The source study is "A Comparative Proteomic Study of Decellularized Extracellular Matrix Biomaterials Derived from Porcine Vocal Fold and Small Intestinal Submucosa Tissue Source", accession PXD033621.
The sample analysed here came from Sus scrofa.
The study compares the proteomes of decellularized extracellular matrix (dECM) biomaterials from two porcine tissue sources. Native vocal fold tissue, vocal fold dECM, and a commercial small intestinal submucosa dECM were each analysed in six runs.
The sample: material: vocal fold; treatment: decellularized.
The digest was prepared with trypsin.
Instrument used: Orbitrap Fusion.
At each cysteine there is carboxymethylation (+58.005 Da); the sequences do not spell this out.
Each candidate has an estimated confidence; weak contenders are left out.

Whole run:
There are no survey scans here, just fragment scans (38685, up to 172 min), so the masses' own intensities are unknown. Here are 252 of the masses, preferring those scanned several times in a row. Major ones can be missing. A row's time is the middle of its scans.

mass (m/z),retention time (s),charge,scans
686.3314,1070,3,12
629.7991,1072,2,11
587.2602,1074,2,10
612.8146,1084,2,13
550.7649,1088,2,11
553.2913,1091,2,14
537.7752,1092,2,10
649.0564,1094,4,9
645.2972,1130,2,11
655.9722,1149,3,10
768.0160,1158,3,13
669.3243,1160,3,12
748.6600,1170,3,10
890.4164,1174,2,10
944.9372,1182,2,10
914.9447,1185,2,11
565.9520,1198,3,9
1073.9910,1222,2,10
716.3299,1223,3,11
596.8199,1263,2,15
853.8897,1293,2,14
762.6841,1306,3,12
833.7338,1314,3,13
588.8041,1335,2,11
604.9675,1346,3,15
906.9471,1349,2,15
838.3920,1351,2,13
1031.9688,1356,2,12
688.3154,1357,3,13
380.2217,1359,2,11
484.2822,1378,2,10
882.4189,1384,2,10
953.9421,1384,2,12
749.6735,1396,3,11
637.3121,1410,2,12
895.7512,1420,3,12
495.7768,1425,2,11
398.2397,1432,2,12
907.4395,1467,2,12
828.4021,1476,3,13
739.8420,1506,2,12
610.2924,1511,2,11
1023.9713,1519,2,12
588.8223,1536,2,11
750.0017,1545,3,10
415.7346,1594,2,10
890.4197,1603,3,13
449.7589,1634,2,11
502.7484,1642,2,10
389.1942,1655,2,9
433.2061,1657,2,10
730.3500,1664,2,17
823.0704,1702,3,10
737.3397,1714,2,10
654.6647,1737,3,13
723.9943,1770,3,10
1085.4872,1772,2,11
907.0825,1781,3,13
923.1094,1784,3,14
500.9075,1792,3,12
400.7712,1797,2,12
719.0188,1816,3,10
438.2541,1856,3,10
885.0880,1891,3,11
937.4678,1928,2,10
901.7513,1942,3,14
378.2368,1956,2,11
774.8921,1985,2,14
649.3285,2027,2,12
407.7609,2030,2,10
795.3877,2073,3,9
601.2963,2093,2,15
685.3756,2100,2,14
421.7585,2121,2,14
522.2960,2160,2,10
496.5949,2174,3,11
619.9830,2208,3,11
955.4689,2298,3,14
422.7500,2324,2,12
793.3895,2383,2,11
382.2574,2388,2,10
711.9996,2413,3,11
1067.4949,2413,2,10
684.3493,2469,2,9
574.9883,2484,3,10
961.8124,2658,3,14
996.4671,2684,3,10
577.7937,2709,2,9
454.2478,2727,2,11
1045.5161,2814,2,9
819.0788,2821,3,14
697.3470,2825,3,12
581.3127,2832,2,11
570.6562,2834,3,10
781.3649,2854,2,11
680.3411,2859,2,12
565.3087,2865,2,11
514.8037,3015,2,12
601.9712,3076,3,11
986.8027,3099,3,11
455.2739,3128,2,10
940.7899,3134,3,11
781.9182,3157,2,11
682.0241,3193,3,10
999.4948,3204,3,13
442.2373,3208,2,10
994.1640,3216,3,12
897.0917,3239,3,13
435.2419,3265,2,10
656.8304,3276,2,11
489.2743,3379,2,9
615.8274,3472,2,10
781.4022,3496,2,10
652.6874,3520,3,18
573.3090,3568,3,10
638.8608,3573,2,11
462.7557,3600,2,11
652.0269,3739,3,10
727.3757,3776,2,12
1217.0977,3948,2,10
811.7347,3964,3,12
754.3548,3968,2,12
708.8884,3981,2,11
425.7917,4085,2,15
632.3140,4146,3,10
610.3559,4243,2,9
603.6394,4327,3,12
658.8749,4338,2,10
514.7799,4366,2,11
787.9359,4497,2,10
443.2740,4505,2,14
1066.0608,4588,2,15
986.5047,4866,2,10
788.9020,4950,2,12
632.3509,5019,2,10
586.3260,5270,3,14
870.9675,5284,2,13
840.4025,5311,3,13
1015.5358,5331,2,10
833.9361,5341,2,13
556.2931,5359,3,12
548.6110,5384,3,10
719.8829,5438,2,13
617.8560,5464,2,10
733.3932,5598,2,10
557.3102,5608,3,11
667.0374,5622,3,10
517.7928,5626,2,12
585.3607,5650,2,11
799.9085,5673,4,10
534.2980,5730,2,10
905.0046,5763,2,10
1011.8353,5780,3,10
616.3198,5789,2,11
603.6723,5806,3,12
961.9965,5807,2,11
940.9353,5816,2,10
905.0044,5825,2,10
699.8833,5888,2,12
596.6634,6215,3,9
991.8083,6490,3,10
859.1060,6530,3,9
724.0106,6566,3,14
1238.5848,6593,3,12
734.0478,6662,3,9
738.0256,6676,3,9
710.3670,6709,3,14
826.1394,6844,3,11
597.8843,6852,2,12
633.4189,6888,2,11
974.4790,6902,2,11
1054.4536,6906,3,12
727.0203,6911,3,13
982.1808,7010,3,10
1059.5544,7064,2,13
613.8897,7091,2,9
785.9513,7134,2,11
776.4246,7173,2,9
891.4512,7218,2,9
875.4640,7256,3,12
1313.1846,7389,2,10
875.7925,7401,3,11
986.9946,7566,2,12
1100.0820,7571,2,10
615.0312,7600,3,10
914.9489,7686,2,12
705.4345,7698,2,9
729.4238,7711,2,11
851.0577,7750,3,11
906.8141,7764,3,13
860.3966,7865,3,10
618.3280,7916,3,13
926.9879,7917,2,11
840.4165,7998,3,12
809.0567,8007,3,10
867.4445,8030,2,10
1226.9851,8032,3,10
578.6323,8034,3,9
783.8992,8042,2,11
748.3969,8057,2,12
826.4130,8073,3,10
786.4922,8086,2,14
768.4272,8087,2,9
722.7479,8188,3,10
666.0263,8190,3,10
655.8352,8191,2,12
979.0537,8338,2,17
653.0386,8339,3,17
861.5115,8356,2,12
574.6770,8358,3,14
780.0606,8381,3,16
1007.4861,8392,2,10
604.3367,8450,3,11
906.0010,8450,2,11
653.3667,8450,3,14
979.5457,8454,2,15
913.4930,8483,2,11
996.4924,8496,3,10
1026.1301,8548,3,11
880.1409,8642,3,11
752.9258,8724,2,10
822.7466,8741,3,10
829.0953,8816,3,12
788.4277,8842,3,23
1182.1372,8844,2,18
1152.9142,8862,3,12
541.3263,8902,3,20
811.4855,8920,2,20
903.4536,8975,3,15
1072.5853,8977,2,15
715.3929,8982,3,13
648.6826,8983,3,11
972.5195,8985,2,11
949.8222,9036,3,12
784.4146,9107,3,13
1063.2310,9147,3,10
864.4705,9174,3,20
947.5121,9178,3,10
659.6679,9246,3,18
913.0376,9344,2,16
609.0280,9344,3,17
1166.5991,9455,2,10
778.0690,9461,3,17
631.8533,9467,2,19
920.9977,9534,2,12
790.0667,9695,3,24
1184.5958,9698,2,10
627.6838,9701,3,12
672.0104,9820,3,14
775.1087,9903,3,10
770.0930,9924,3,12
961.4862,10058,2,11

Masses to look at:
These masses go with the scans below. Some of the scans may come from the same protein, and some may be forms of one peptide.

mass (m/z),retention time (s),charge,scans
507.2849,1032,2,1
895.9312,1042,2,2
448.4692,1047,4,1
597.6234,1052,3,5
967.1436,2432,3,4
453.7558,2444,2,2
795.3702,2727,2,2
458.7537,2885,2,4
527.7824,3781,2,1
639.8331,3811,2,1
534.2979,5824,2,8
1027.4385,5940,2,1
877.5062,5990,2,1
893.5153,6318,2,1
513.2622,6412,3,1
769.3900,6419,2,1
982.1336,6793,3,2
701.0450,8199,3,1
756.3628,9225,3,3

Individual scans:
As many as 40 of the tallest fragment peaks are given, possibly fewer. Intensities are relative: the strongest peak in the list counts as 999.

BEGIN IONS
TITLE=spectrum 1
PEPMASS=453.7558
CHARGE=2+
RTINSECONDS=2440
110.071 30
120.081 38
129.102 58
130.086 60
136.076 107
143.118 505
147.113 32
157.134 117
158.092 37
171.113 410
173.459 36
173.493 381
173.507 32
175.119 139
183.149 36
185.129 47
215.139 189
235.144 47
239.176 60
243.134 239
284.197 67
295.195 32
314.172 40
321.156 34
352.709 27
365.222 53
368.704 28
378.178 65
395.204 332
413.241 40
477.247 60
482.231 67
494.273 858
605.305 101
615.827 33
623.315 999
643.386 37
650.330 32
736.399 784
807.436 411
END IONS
Peak annotations: 136.076: imm(Y), 143.118: a2, 157.134: internal-AI-CO, 158.092: y1-NH3, 171.113: b2, 175.119: y1, 185.129: internal-AI, 215.139: internal-IE-CO, 243.134: internal-IE, 284.197: b3, 314.172: internal-AIE, 321.156: y2-NH3, 368.704: y6(2+), 378.178: y3-NH3, 395.204: y3, 413.241: b4, 477.247: y4-NH3, 494.273: y4, 605.305: y5-H2O, 623.315: y5, 736.399: y6, 807.436: y7
Proposed sequence: VAIEVGYR
Confidence: 99%
From: Aldo-keto reductase (AKR1C8, Q2TJA5)

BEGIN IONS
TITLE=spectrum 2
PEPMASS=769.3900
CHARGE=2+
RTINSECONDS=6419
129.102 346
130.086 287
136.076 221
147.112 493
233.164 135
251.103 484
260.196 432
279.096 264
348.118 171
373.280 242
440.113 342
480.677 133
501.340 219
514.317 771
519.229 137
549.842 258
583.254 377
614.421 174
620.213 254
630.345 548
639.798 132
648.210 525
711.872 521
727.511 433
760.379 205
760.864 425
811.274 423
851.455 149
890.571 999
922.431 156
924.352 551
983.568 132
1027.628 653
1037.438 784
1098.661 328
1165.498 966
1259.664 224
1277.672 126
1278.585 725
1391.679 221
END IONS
Peak annotations: 129.102: y1-H2O, 130.086: y1-NH3, 136.076: imm(Y), 147.112: y1, 251.103: a2, 260.196: y2, 279.096: b2, 373.280: y3, 440.113: b3, 501.340: y4, 514.317: y8(2+), 519.229: b8(2+), 549.842: y9(2+), 583.254: b9(2+), 614.421: y5, 620.213: a5, 630.345: y10(2+), 639.798: b10(2+), 648.210: b5, 711.872: y11(2+), 727.511: y6, 760.379: precursor-H2O(2+), 760.864: precursor-NH3(2+), 811.274: b6, 890.571: y7, 924.352: b7, 1027.628: y8, 1037.438: b8, 1098.661: y9, 1165.498: b9, 1259.664: y10, 1278.585: b10, 1391.679: b11
Proposed sequence: DYCAHYLIQLLK
Confidence: 99%
From: NADH dehydrogenase [ubiquinone] 1 beta subcomplex subunit 7 (NDUFB7, F1SCH1)

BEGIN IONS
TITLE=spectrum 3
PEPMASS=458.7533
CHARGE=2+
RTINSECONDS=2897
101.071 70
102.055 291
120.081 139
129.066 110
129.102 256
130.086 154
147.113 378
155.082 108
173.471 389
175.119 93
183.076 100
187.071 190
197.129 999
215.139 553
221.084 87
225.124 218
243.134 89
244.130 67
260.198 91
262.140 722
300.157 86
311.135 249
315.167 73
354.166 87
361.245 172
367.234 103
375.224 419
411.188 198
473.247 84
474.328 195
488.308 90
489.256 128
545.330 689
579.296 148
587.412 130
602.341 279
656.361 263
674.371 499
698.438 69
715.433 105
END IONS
Peak annotations: 102.055: a1, 129.102: y1-H2O, 130.086: y1-NH3, 147.113: y1, 187.071: internal-EG, 215.139: a2, 225.124: b2-H2O, 243.134: b2, 244.130: y2-H2O, 262.140: y2, 300.157: internal-LEG, 354.166: b3-H2O, 375.224: y3, 411.188: b4-H2O, 488.308: y4, 545.330: y5, 656.361: y6-H2O, 674.371: y6
Proposed sequence: ELEGLIDK
Confidence: 99%
From: Mitochondrial fission 1 protein (FIS1, A0A8D0TVU7)

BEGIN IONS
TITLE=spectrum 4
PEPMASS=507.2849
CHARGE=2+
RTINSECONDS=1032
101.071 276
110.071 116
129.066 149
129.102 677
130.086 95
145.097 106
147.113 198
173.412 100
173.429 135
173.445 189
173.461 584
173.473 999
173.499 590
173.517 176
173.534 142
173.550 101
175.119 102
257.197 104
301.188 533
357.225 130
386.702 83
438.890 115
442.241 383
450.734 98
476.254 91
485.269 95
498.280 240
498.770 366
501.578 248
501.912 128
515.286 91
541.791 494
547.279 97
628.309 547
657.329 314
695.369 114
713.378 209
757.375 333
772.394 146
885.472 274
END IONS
Peak annotations: 129.102: y1-H2O, 130.086: y1-NH3, 147.113: y1, 257.197: b2, 301.188: y3, 498.280: precursor-H2O(2+), 498.770: precursor-NH3(2+), 515.286: b4, 695.369: b6-H2O, 713.378: b6, 757.375: y7, 885.472: y8
Proposed sequence: KKEEPTPGK
Confidence: 99%
From: Myosin-4 (MYH4, Q9TV62)

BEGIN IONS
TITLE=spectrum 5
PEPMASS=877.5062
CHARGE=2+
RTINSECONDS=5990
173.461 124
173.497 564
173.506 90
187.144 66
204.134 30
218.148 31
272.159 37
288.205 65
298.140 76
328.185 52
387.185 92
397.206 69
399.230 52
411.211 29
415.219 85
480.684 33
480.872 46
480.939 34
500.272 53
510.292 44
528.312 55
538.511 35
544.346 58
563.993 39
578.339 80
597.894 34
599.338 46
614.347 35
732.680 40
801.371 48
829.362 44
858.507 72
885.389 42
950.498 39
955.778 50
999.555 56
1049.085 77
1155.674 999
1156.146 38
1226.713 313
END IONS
Peak annotations: 204.134: y2, 272.159: internal-SLA, 328.185: b3, 387.185: internal-DSLA, 397.206: b4-H2O, 415.219: b4, 510.292: b5-H2O, 544.346: y5, 578.339: y11(2+), 599.338: b6, 858.507: y8, 1155.674: y11, 1226.713: y12
Proposed sequence: LVDSLAPSITNVLVQGK
Confidence: 90%
From: Phosphorylase b kinase regulatory subunit (A0A8D1KB39)

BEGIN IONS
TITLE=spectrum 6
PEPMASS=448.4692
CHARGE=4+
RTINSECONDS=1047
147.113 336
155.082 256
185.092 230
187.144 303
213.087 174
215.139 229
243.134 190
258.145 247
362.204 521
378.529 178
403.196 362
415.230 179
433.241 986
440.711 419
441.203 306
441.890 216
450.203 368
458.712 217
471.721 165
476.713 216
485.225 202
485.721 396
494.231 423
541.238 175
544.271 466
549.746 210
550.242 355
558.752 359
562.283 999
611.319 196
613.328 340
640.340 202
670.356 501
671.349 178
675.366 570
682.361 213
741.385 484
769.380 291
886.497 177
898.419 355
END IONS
Peak annotations: 147.113: y1, 215.139: internal-EL-CO, 243.134: internal-EL, 258.145: y2-NH3, 362.204: y3, 415.230: y4-H2O, 433.241: y4, 450.203: b7-NH3(2+), 458.712: b7(2+), 485.225: b8-H2O(2+), 485.721: b8-NH3(2+), 494.231: b8(2+), 541.238: b4-NH3, 544.271: y5-H2O, 549.746: b9-H2O(2+), 550.242: b9-NH3(2+), 558.752: b9(2+), 562.283: y5, 675.366: y6
Proposed sequence: HKYEETQAELEASQK
Confidence: 50%
Also possible: QKYEETHAELEASQK [50%]
Different peptides fit this precursor.
From: Myosin-4 (MYH4, Q9TV62), if the peptide is right

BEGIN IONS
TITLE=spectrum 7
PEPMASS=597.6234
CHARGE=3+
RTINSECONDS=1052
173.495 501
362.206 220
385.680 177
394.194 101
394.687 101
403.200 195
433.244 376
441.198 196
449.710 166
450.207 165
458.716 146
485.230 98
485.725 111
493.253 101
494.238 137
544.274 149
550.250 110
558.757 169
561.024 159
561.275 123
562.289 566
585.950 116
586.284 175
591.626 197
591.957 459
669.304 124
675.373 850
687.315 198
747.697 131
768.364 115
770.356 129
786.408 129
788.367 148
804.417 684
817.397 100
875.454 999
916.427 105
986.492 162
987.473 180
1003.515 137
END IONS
Peak annotations: 362.206: y3, 385.680: b6-H2O(2+), 394.687: b6(2+), 433.244: y4, 449.710: b7-H2O(2+), 450.207: b7-NH3(2+), 458.716: b7(2+), 485.230: b8-H2O(2+), 485.725: b8-NH3(2+), 493.253: y9-H2O(2+), 494.238: b8(2+), 544.274: y5-H2O, 558.757: b9(2+), 562.289: y5, 591.626: precursor-H2O(3+), 591.957: precursor-NH3(3+), 669.304: b5-H2O, 675.373: y6, 687.315: b5, 770.356: b6-H2O, 786.408: y7-H2O, 788.367: b6, 804.417: y7, 875.454: y8, 916.427: b7, 986.492: y9-NH3, 1003.515: y9
Proposed sequence: HKYEETQAELEASQK
Confidence: 99%
From: Myosin-4 (MYH4, Q9TV62)

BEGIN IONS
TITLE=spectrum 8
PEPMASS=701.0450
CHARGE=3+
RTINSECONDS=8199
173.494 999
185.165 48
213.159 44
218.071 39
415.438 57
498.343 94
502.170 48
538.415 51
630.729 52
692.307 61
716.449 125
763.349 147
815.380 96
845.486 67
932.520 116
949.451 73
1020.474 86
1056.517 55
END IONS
Peak annotations: 498.343: y4, 716.449: y6, 815.380: b7, 845.486: y7, 932.520: y8, 1056.517: b9
Proposed sequence: DKVEDDILQLSEFAPLLR
Confidence: 90%
From: E3 ubiquitin-protein ligase RNF31 (A0A8D2CCT5)

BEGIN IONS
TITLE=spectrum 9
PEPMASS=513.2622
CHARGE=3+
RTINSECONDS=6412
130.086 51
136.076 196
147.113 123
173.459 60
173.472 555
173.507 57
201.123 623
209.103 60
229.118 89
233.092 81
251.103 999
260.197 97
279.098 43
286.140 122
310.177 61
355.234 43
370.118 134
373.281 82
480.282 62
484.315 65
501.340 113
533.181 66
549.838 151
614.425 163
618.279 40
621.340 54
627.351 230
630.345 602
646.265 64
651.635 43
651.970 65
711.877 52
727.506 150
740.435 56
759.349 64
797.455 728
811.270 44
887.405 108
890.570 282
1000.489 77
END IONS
The same neutral mass as scan 2, in a different charge state and at about the same time. Shared peaks include that scan's y3, y4, y5, y6, y7, y9(2+), y10(2+) and y11(2+).
Peak annotations: 130.086: y1-NH3, 136.076: imm(Y), 147.113: y1, 209.103: internal-AH, 251.103: a2, 260.197: y2, 279.098: b2, 355.234: internal-LIQ, 370.118: internal-CAH, 373.281: y3, 484.315: y4-NH3, 501.340: y4, 533.181: internal-YCAH, 549.838: y9(2+), 614.425: y5, 630.345: y10(2+), 711.877: y11(2+), 727.506: y6, 811.270: b6, 890.570: y7
Proposed sequence: DYCAHYLIQLLK
Confidence: 99%
From: NADH dehydrogenase [ubiquinone] 1 beta subcomplex subunit 7 (NDUFB7, F1SCH1)

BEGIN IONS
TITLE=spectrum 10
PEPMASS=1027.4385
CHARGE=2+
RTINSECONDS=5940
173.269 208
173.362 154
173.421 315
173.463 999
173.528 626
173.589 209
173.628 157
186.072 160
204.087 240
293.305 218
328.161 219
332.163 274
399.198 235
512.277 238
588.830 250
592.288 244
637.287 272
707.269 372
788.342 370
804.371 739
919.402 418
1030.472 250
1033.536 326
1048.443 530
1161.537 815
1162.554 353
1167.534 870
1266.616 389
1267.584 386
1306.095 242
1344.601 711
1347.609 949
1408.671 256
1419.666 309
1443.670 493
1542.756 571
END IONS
Peak annotations: 332.163: internal-PYA, 592.288: y5, 707.269: b6, 804.371: y7, 919.402: y8, 1048.443: y9, 1161.537: y10, 1347.609: y11
Proposed sequence: VCDPYAWLEDPDSEQTK
Confidence: 90%
From: Prolyl endopeptidase (PREP, P23687)
Likely also present: GAQAAIVVYDITNEESFAR (2+, m/z 1027.51): 328.161: b4, 399.198: b5, 1344.601: y11, 1443.670: y12

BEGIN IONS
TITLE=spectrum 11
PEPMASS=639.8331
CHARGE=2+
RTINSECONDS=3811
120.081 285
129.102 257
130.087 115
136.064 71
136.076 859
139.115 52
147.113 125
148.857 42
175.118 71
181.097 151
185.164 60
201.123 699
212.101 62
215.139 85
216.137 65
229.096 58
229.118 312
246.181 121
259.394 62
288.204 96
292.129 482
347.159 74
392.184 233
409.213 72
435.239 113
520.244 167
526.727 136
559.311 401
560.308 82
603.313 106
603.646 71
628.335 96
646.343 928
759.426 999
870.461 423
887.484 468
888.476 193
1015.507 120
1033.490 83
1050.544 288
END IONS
Peak annotations: 129.102: y1-H2O, 130.087: y1-NH3, 136.076: imm(Y), 147.113: y1, 201.123: a2, 229.118: b2, 246.181: y2, 292.129: internal-YQ, 392.184: b3, 435.239: y8-H2O(2+), 520.244: b4, 559.311: y5, 628.335: y6-H2O, 646.343: y6, 759.426: y7, 870.461: y8-NH3, 887.484: y8, 1033.490: b9, 1050.544: y9
Proposed sequence: DLYQLSPSEVK
Confidence: 99%
From: Phosphorylase b kinase regulatory subunit (A0A8D1KB39)

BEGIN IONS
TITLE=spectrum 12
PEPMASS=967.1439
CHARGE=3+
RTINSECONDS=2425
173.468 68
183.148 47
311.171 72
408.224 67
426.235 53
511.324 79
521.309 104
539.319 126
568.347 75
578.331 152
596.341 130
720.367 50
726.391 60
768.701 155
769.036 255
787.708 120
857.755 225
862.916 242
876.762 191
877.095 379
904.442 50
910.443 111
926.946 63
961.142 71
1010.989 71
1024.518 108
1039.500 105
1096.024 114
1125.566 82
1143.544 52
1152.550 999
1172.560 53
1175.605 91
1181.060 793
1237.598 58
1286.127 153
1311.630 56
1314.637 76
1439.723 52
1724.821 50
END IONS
Peak annotations: none
Proposed sequence: unassigned

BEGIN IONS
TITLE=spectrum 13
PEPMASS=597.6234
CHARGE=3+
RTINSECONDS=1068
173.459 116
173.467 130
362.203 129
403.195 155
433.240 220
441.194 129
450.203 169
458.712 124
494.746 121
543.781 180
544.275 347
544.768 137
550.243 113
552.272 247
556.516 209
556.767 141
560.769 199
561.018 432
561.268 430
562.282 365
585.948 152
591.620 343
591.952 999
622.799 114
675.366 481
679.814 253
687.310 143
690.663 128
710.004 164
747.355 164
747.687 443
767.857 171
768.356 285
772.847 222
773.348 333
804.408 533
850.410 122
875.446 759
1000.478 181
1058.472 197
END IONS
Peak annotations: 362.203: y3, 403.195: b3-NH3, 433.240: y4, 450.203: b7-NH3(2+), 458.712: b7(2+), 544.275: y5-H2O, 550.243: b9-NH3(2+), 562.282: y5, 591.620: precursor-H2O(3+), 591.952: precursor-NH3(3+), 675.366: y6, 679.814: b11(2+), 767.857: y13(2+), 768.356: y13(2+) M+1, 804.408: y7, 875.446: y8
Proposed sequence: QKYEETHAELEASQK
Confidence: 55%
Also possible: HKYEETQAELEASQK [30%]
Different peptides fit this precursor.
From: Myosin-1 (MYH1, Q9TV61) (or a close relative), if the peptide is right

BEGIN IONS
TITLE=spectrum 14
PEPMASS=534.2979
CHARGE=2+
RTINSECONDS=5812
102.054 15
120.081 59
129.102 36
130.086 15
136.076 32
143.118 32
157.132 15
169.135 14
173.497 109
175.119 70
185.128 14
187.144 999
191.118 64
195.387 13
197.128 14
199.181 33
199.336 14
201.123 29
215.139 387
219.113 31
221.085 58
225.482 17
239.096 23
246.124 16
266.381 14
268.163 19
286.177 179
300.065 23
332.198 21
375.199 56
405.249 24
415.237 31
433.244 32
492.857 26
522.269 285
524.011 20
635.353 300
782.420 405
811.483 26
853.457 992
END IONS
Peak annotations: 102.054: imm(E), 120.081: imm(F), 157.132: internal-LA-CO, 175.119: y1, 185.128: internal-LA, 187.144: a2, 191.118: internal-AF-CO, 197.128: b2-H2O, 215.139: b2, 219.113: internal-AF, 268.163: b3-H2O, 286.177: b3, 332.198: internal-LAF, 375.199: y3, 405.249: a4, 415.237: b4-H2O, 433.244: b4, 522.269: y4, 635.353: y5, 782.420: y6, 853.457: y7
Proposed sequence: TLAFLFAER
Confidence: 99%
From: Myosin-4 (MYH4, Q9TV62)

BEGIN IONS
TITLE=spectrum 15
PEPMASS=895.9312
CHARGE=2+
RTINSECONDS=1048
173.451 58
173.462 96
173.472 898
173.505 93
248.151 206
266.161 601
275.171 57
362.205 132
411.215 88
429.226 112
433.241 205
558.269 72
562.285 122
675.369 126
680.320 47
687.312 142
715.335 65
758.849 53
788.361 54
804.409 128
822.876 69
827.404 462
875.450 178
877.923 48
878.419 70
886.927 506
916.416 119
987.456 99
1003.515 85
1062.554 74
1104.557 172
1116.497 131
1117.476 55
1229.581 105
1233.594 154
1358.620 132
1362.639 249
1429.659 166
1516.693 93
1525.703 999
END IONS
Same neutral mass as scan 7, in a different charge state and at about the same time. The peaks in common include scan 7's b7, y3, y4, y5, y6, y7, y8 and y9.
Peak annotations: 248.151: b2-H2O, 266.161: b2, 275.171: y2, 362.205: y3, 411.215: b3-H2O, 429.226: b3, 433.241: y4, 558.269: b4, 562.285: y5, 675.369: y6, 687.312: b5, 715.335: b12(2+), 758.849: b13(2+), 788.361: b6, 804.409: y7, 822.876: b14(2+), 827.404: y14(2+), 875.450: y8, 886.927: precursor-H2O(2+), 916.416: b7, 987.456: b8, 1003.515: y9, 1104.557: y10, 1116.497: b9, 1229.581: b10, 1233.594: y11, 1358.620: b11, 1362.639: y12, 1429.659: b12, 1516.693: b13, 1525.703: y13
Proposed sequence: HKYEETQAELEASQK
Confidence: 99%
From: Myosin-4 (MYH4, Q9TV62)

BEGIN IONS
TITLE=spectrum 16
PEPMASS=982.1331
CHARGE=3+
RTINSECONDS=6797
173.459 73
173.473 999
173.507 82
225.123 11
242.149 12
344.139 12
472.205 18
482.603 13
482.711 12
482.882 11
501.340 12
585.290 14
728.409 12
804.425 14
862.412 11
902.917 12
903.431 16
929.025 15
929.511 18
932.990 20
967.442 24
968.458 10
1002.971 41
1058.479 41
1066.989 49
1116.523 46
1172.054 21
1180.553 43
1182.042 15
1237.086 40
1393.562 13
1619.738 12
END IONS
Peak annotations: 242.149: internal-GLA, 344.139: b3, 472.205: b4, 501.340: y4, 585.290: b5, 902.917: y16(2+), 967.442: y17(2+), 1002.971: y18(2+), 1058.479: y19-NH3(2+), 1066.989: y19(2+), 1116.523: y20(2+), 1172.054: y21-NH3(2+), 1180.553: y21(2+), 1237.086: y22(2+)
Proposed sequence: N(deam)DLQLQVQAEADGLADAEERCDQLIK
Confidence: 85%
From: Myosin-4 (MYH4, Q9TV62)

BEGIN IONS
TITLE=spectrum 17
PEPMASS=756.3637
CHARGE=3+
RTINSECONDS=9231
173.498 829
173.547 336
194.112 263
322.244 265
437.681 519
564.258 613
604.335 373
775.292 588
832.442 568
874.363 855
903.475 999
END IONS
Peak annotations: 564.258: b5, 604.335: y6, 832.442: y8
Proposed sequence: ASYLEIYN(deam)EDVHDLLGADTK
Confidence: 45%
From: Kinesin-like protein KIF17 (A0A8D1F4J9), if the peptide is right

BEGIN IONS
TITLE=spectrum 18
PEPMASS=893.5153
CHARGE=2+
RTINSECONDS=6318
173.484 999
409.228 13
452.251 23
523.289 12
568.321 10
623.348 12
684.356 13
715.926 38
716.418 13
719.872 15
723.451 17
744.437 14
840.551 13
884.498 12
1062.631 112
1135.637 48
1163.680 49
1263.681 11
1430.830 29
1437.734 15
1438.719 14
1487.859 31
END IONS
Peak annotations: 623.348: b7, 715.926: y14(2+), 723.451: y7, 744.437: y15(2+), 884.498: precursor-H2O(2+), 1062.631: y10, 1163.680: y11, 1430.830: y14, 1487.859: y15
Proposed sequence: NALGPGLTPELGPLPALR
Confidence: 90%
From: Leucine-rich repeat-containing protein 47 (A0A8D1ZCI9)

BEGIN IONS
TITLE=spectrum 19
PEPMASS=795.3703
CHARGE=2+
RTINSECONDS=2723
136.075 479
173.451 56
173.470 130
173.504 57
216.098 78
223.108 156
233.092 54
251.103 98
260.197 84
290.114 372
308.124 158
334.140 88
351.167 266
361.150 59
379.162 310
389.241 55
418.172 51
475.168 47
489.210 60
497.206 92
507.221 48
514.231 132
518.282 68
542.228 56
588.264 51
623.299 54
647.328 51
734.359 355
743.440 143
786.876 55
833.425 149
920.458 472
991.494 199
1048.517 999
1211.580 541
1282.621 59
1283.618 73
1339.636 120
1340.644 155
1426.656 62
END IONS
Peak annotations: 136.075: imm(Y), 216.098: internal-SGA, 223.108: a2, 233.092: b2-H2O, 251.103: b2, 260.197: y2, 290.114: b3-H2O, 308.124: b3, 351.167: a4, 361.150: b4-H2O, 379.162: b4, 389.241: y3, 475.168: internal-SEEE, 514.231: a5, 518.282: y4, 542.228: b5, 647.328: y5, 734.359: y6, 833.425: y7, 920.458: y8, 991.494: y9, 1048.517: y10, 1211.580: y11, 1282.621: y12, 1283.618: y12 M+1, 1339.636: y13, 1340.644: y13 M+1
Proposed sequence: YSGAYGASVSEEELK
Confidence: 99%
From: Coiled-coil-helix-coiled-coil-helix domain containing 3 (CHCHD3, A0A8D1M9Z1)

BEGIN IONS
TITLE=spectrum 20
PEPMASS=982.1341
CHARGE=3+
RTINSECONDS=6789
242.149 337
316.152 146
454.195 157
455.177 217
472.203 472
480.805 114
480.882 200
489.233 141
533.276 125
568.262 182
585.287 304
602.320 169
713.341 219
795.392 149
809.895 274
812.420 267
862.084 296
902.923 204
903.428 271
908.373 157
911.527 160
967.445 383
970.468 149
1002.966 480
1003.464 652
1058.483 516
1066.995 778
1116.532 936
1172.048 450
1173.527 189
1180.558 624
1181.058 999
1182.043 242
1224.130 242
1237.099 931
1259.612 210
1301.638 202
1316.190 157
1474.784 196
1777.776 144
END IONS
Same precursor as scan 16 and at about the same time. The peaks in common include scan 16's b5, y16(2+), y17(2+), y18(2+), y19(2+), y20(2+), y21(2+) and y22(2+).
Peak annotations: 242.149: internal-LQ, 316.152: a3, 454.195: b4-H2O, 455.177: b4-NH3, 472.203: b4, 568.262: b5-NH3, 585.287: b5, 713.341: b6, 795.392: b7-NH3, 809.895: y14(2+), 812.420: b7, 902.923: y16(2+), 903.428: y16(2+) M+1, 967.445: y17(2+), 1002.966: y18(2+), 1003.464: y18(2+) M+1, 1058.483: y19-NH3(2+), 1066.995: y19(2+), 1116.532: y20(2+), 1172.048: y21-NH3(2+), 1180.558: y21(2+), 1181.058: y21(2+) M+1, 1237.099: y22(2+)
Proposed sequence: N(deam)DLQLQVQAEADGLADAEERCDQLIK
Confidence: 75%
Also possible: NDLQ(deam)LQVQAEADGLADAEERCDQLIK [15%]
Same sequence; the site is what is uncertain.
From: Myosin-4 (MYH4, Q9TV62)

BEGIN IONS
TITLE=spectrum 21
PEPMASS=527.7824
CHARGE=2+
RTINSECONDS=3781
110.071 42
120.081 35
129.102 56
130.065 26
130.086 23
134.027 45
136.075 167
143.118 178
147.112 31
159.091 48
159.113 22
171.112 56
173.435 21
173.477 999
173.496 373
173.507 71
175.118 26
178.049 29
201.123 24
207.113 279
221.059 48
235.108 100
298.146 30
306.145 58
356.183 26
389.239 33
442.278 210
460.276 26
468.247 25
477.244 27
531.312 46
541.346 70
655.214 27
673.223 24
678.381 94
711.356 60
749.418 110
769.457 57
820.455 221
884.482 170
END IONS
Peak annotations: 120.081: imm(F), 129.102: y1-H2O, 130.086: y1-NH3, 136.075: imm(Y), 147.112: y1, 207.113: a2, 235.108: b2, 306.145: b3, 389.239: y3, 460.276: y4, 531.312: y5, 678.381: y6, 749.418: y7, 820.455: y8
Proposed sequence: AYAAFAALEK
Confidence: 99%
From: Interleukin enhancer binding factor 3 (ILF3, A0A8D1N1Q8)

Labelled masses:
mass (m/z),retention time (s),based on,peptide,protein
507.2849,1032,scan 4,KKEEPTPGK,MYH4
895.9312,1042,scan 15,HKYEETQAELEASQK,MYH4
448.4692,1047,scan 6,HKYEETQAELEASQK (uncertain),"MYH4, if the peptide is right"
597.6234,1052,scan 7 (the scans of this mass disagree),HKYEETQAELEASQK,MYH4
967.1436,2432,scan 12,unlabelled,-
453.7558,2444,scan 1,VAIEVGYR,AKR1C8
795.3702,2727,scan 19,YSGAYGASVSEEELK,CHCHD3
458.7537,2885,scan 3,ELEGLIDK,FIS1
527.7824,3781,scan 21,AYAAFAALEK,ILF3
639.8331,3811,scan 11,DLYQLSPSEVK,Phosphorylase b kinase regulatory subunit (A0A8D1KB39)
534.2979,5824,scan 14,TLAFLFAER,MYH4
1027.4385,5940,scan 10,VCDPYAWLEDPDSEQTK,PREP
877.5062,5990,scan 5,LVDSLAPSITNVLVQGK,Phosphorylase b kinase regulatory subunit (A0A8D1KB39)
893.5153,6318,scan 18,NALGPGLTPELGPLPALR,Leucine-rich repeat-containing protein 47 (A0A8D1ZCI9)
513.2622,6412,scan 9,DYCAHYLIQLLK,NDUFB7
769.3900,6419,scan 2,DYCAHYLIQLLK,NDUFB7
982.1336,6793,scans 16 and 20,N(deam)DLQLQVQAEADGLADAEERCDQLIK,MYH4
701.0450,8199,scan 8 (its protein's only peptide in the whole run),DKVEDDILQLSEFAPLLR,E3 ubiquitin-protein ligase RNF31 (A0A8D2CCT5) (rests on one peptide)
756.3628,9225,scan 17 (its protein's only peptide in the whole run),ASYLEIYN(deam)EDVHDLLGADTK (only a guess),"Kinesin-like protein KIF17 (A0A8D1F4J9), if the peptide is right (rests on one peptide)"

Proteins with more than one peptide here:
- Scans 4, 7, 14, 15, 16 and 20: 4 peptides of Myosin-4 (MYH4, Q9TV62). These scans cover residues 206-214, 619-627, 887-912 and 1460-1474 of its 1937 residues. Scan 6 may belong here too.
- Scans 5 and 11: 2 peptides of Phosphorylase b kinase regulatory subunit (A0A8D1KB39). These scans cover residues 893-909 and 999-1009 of its 1194 residues.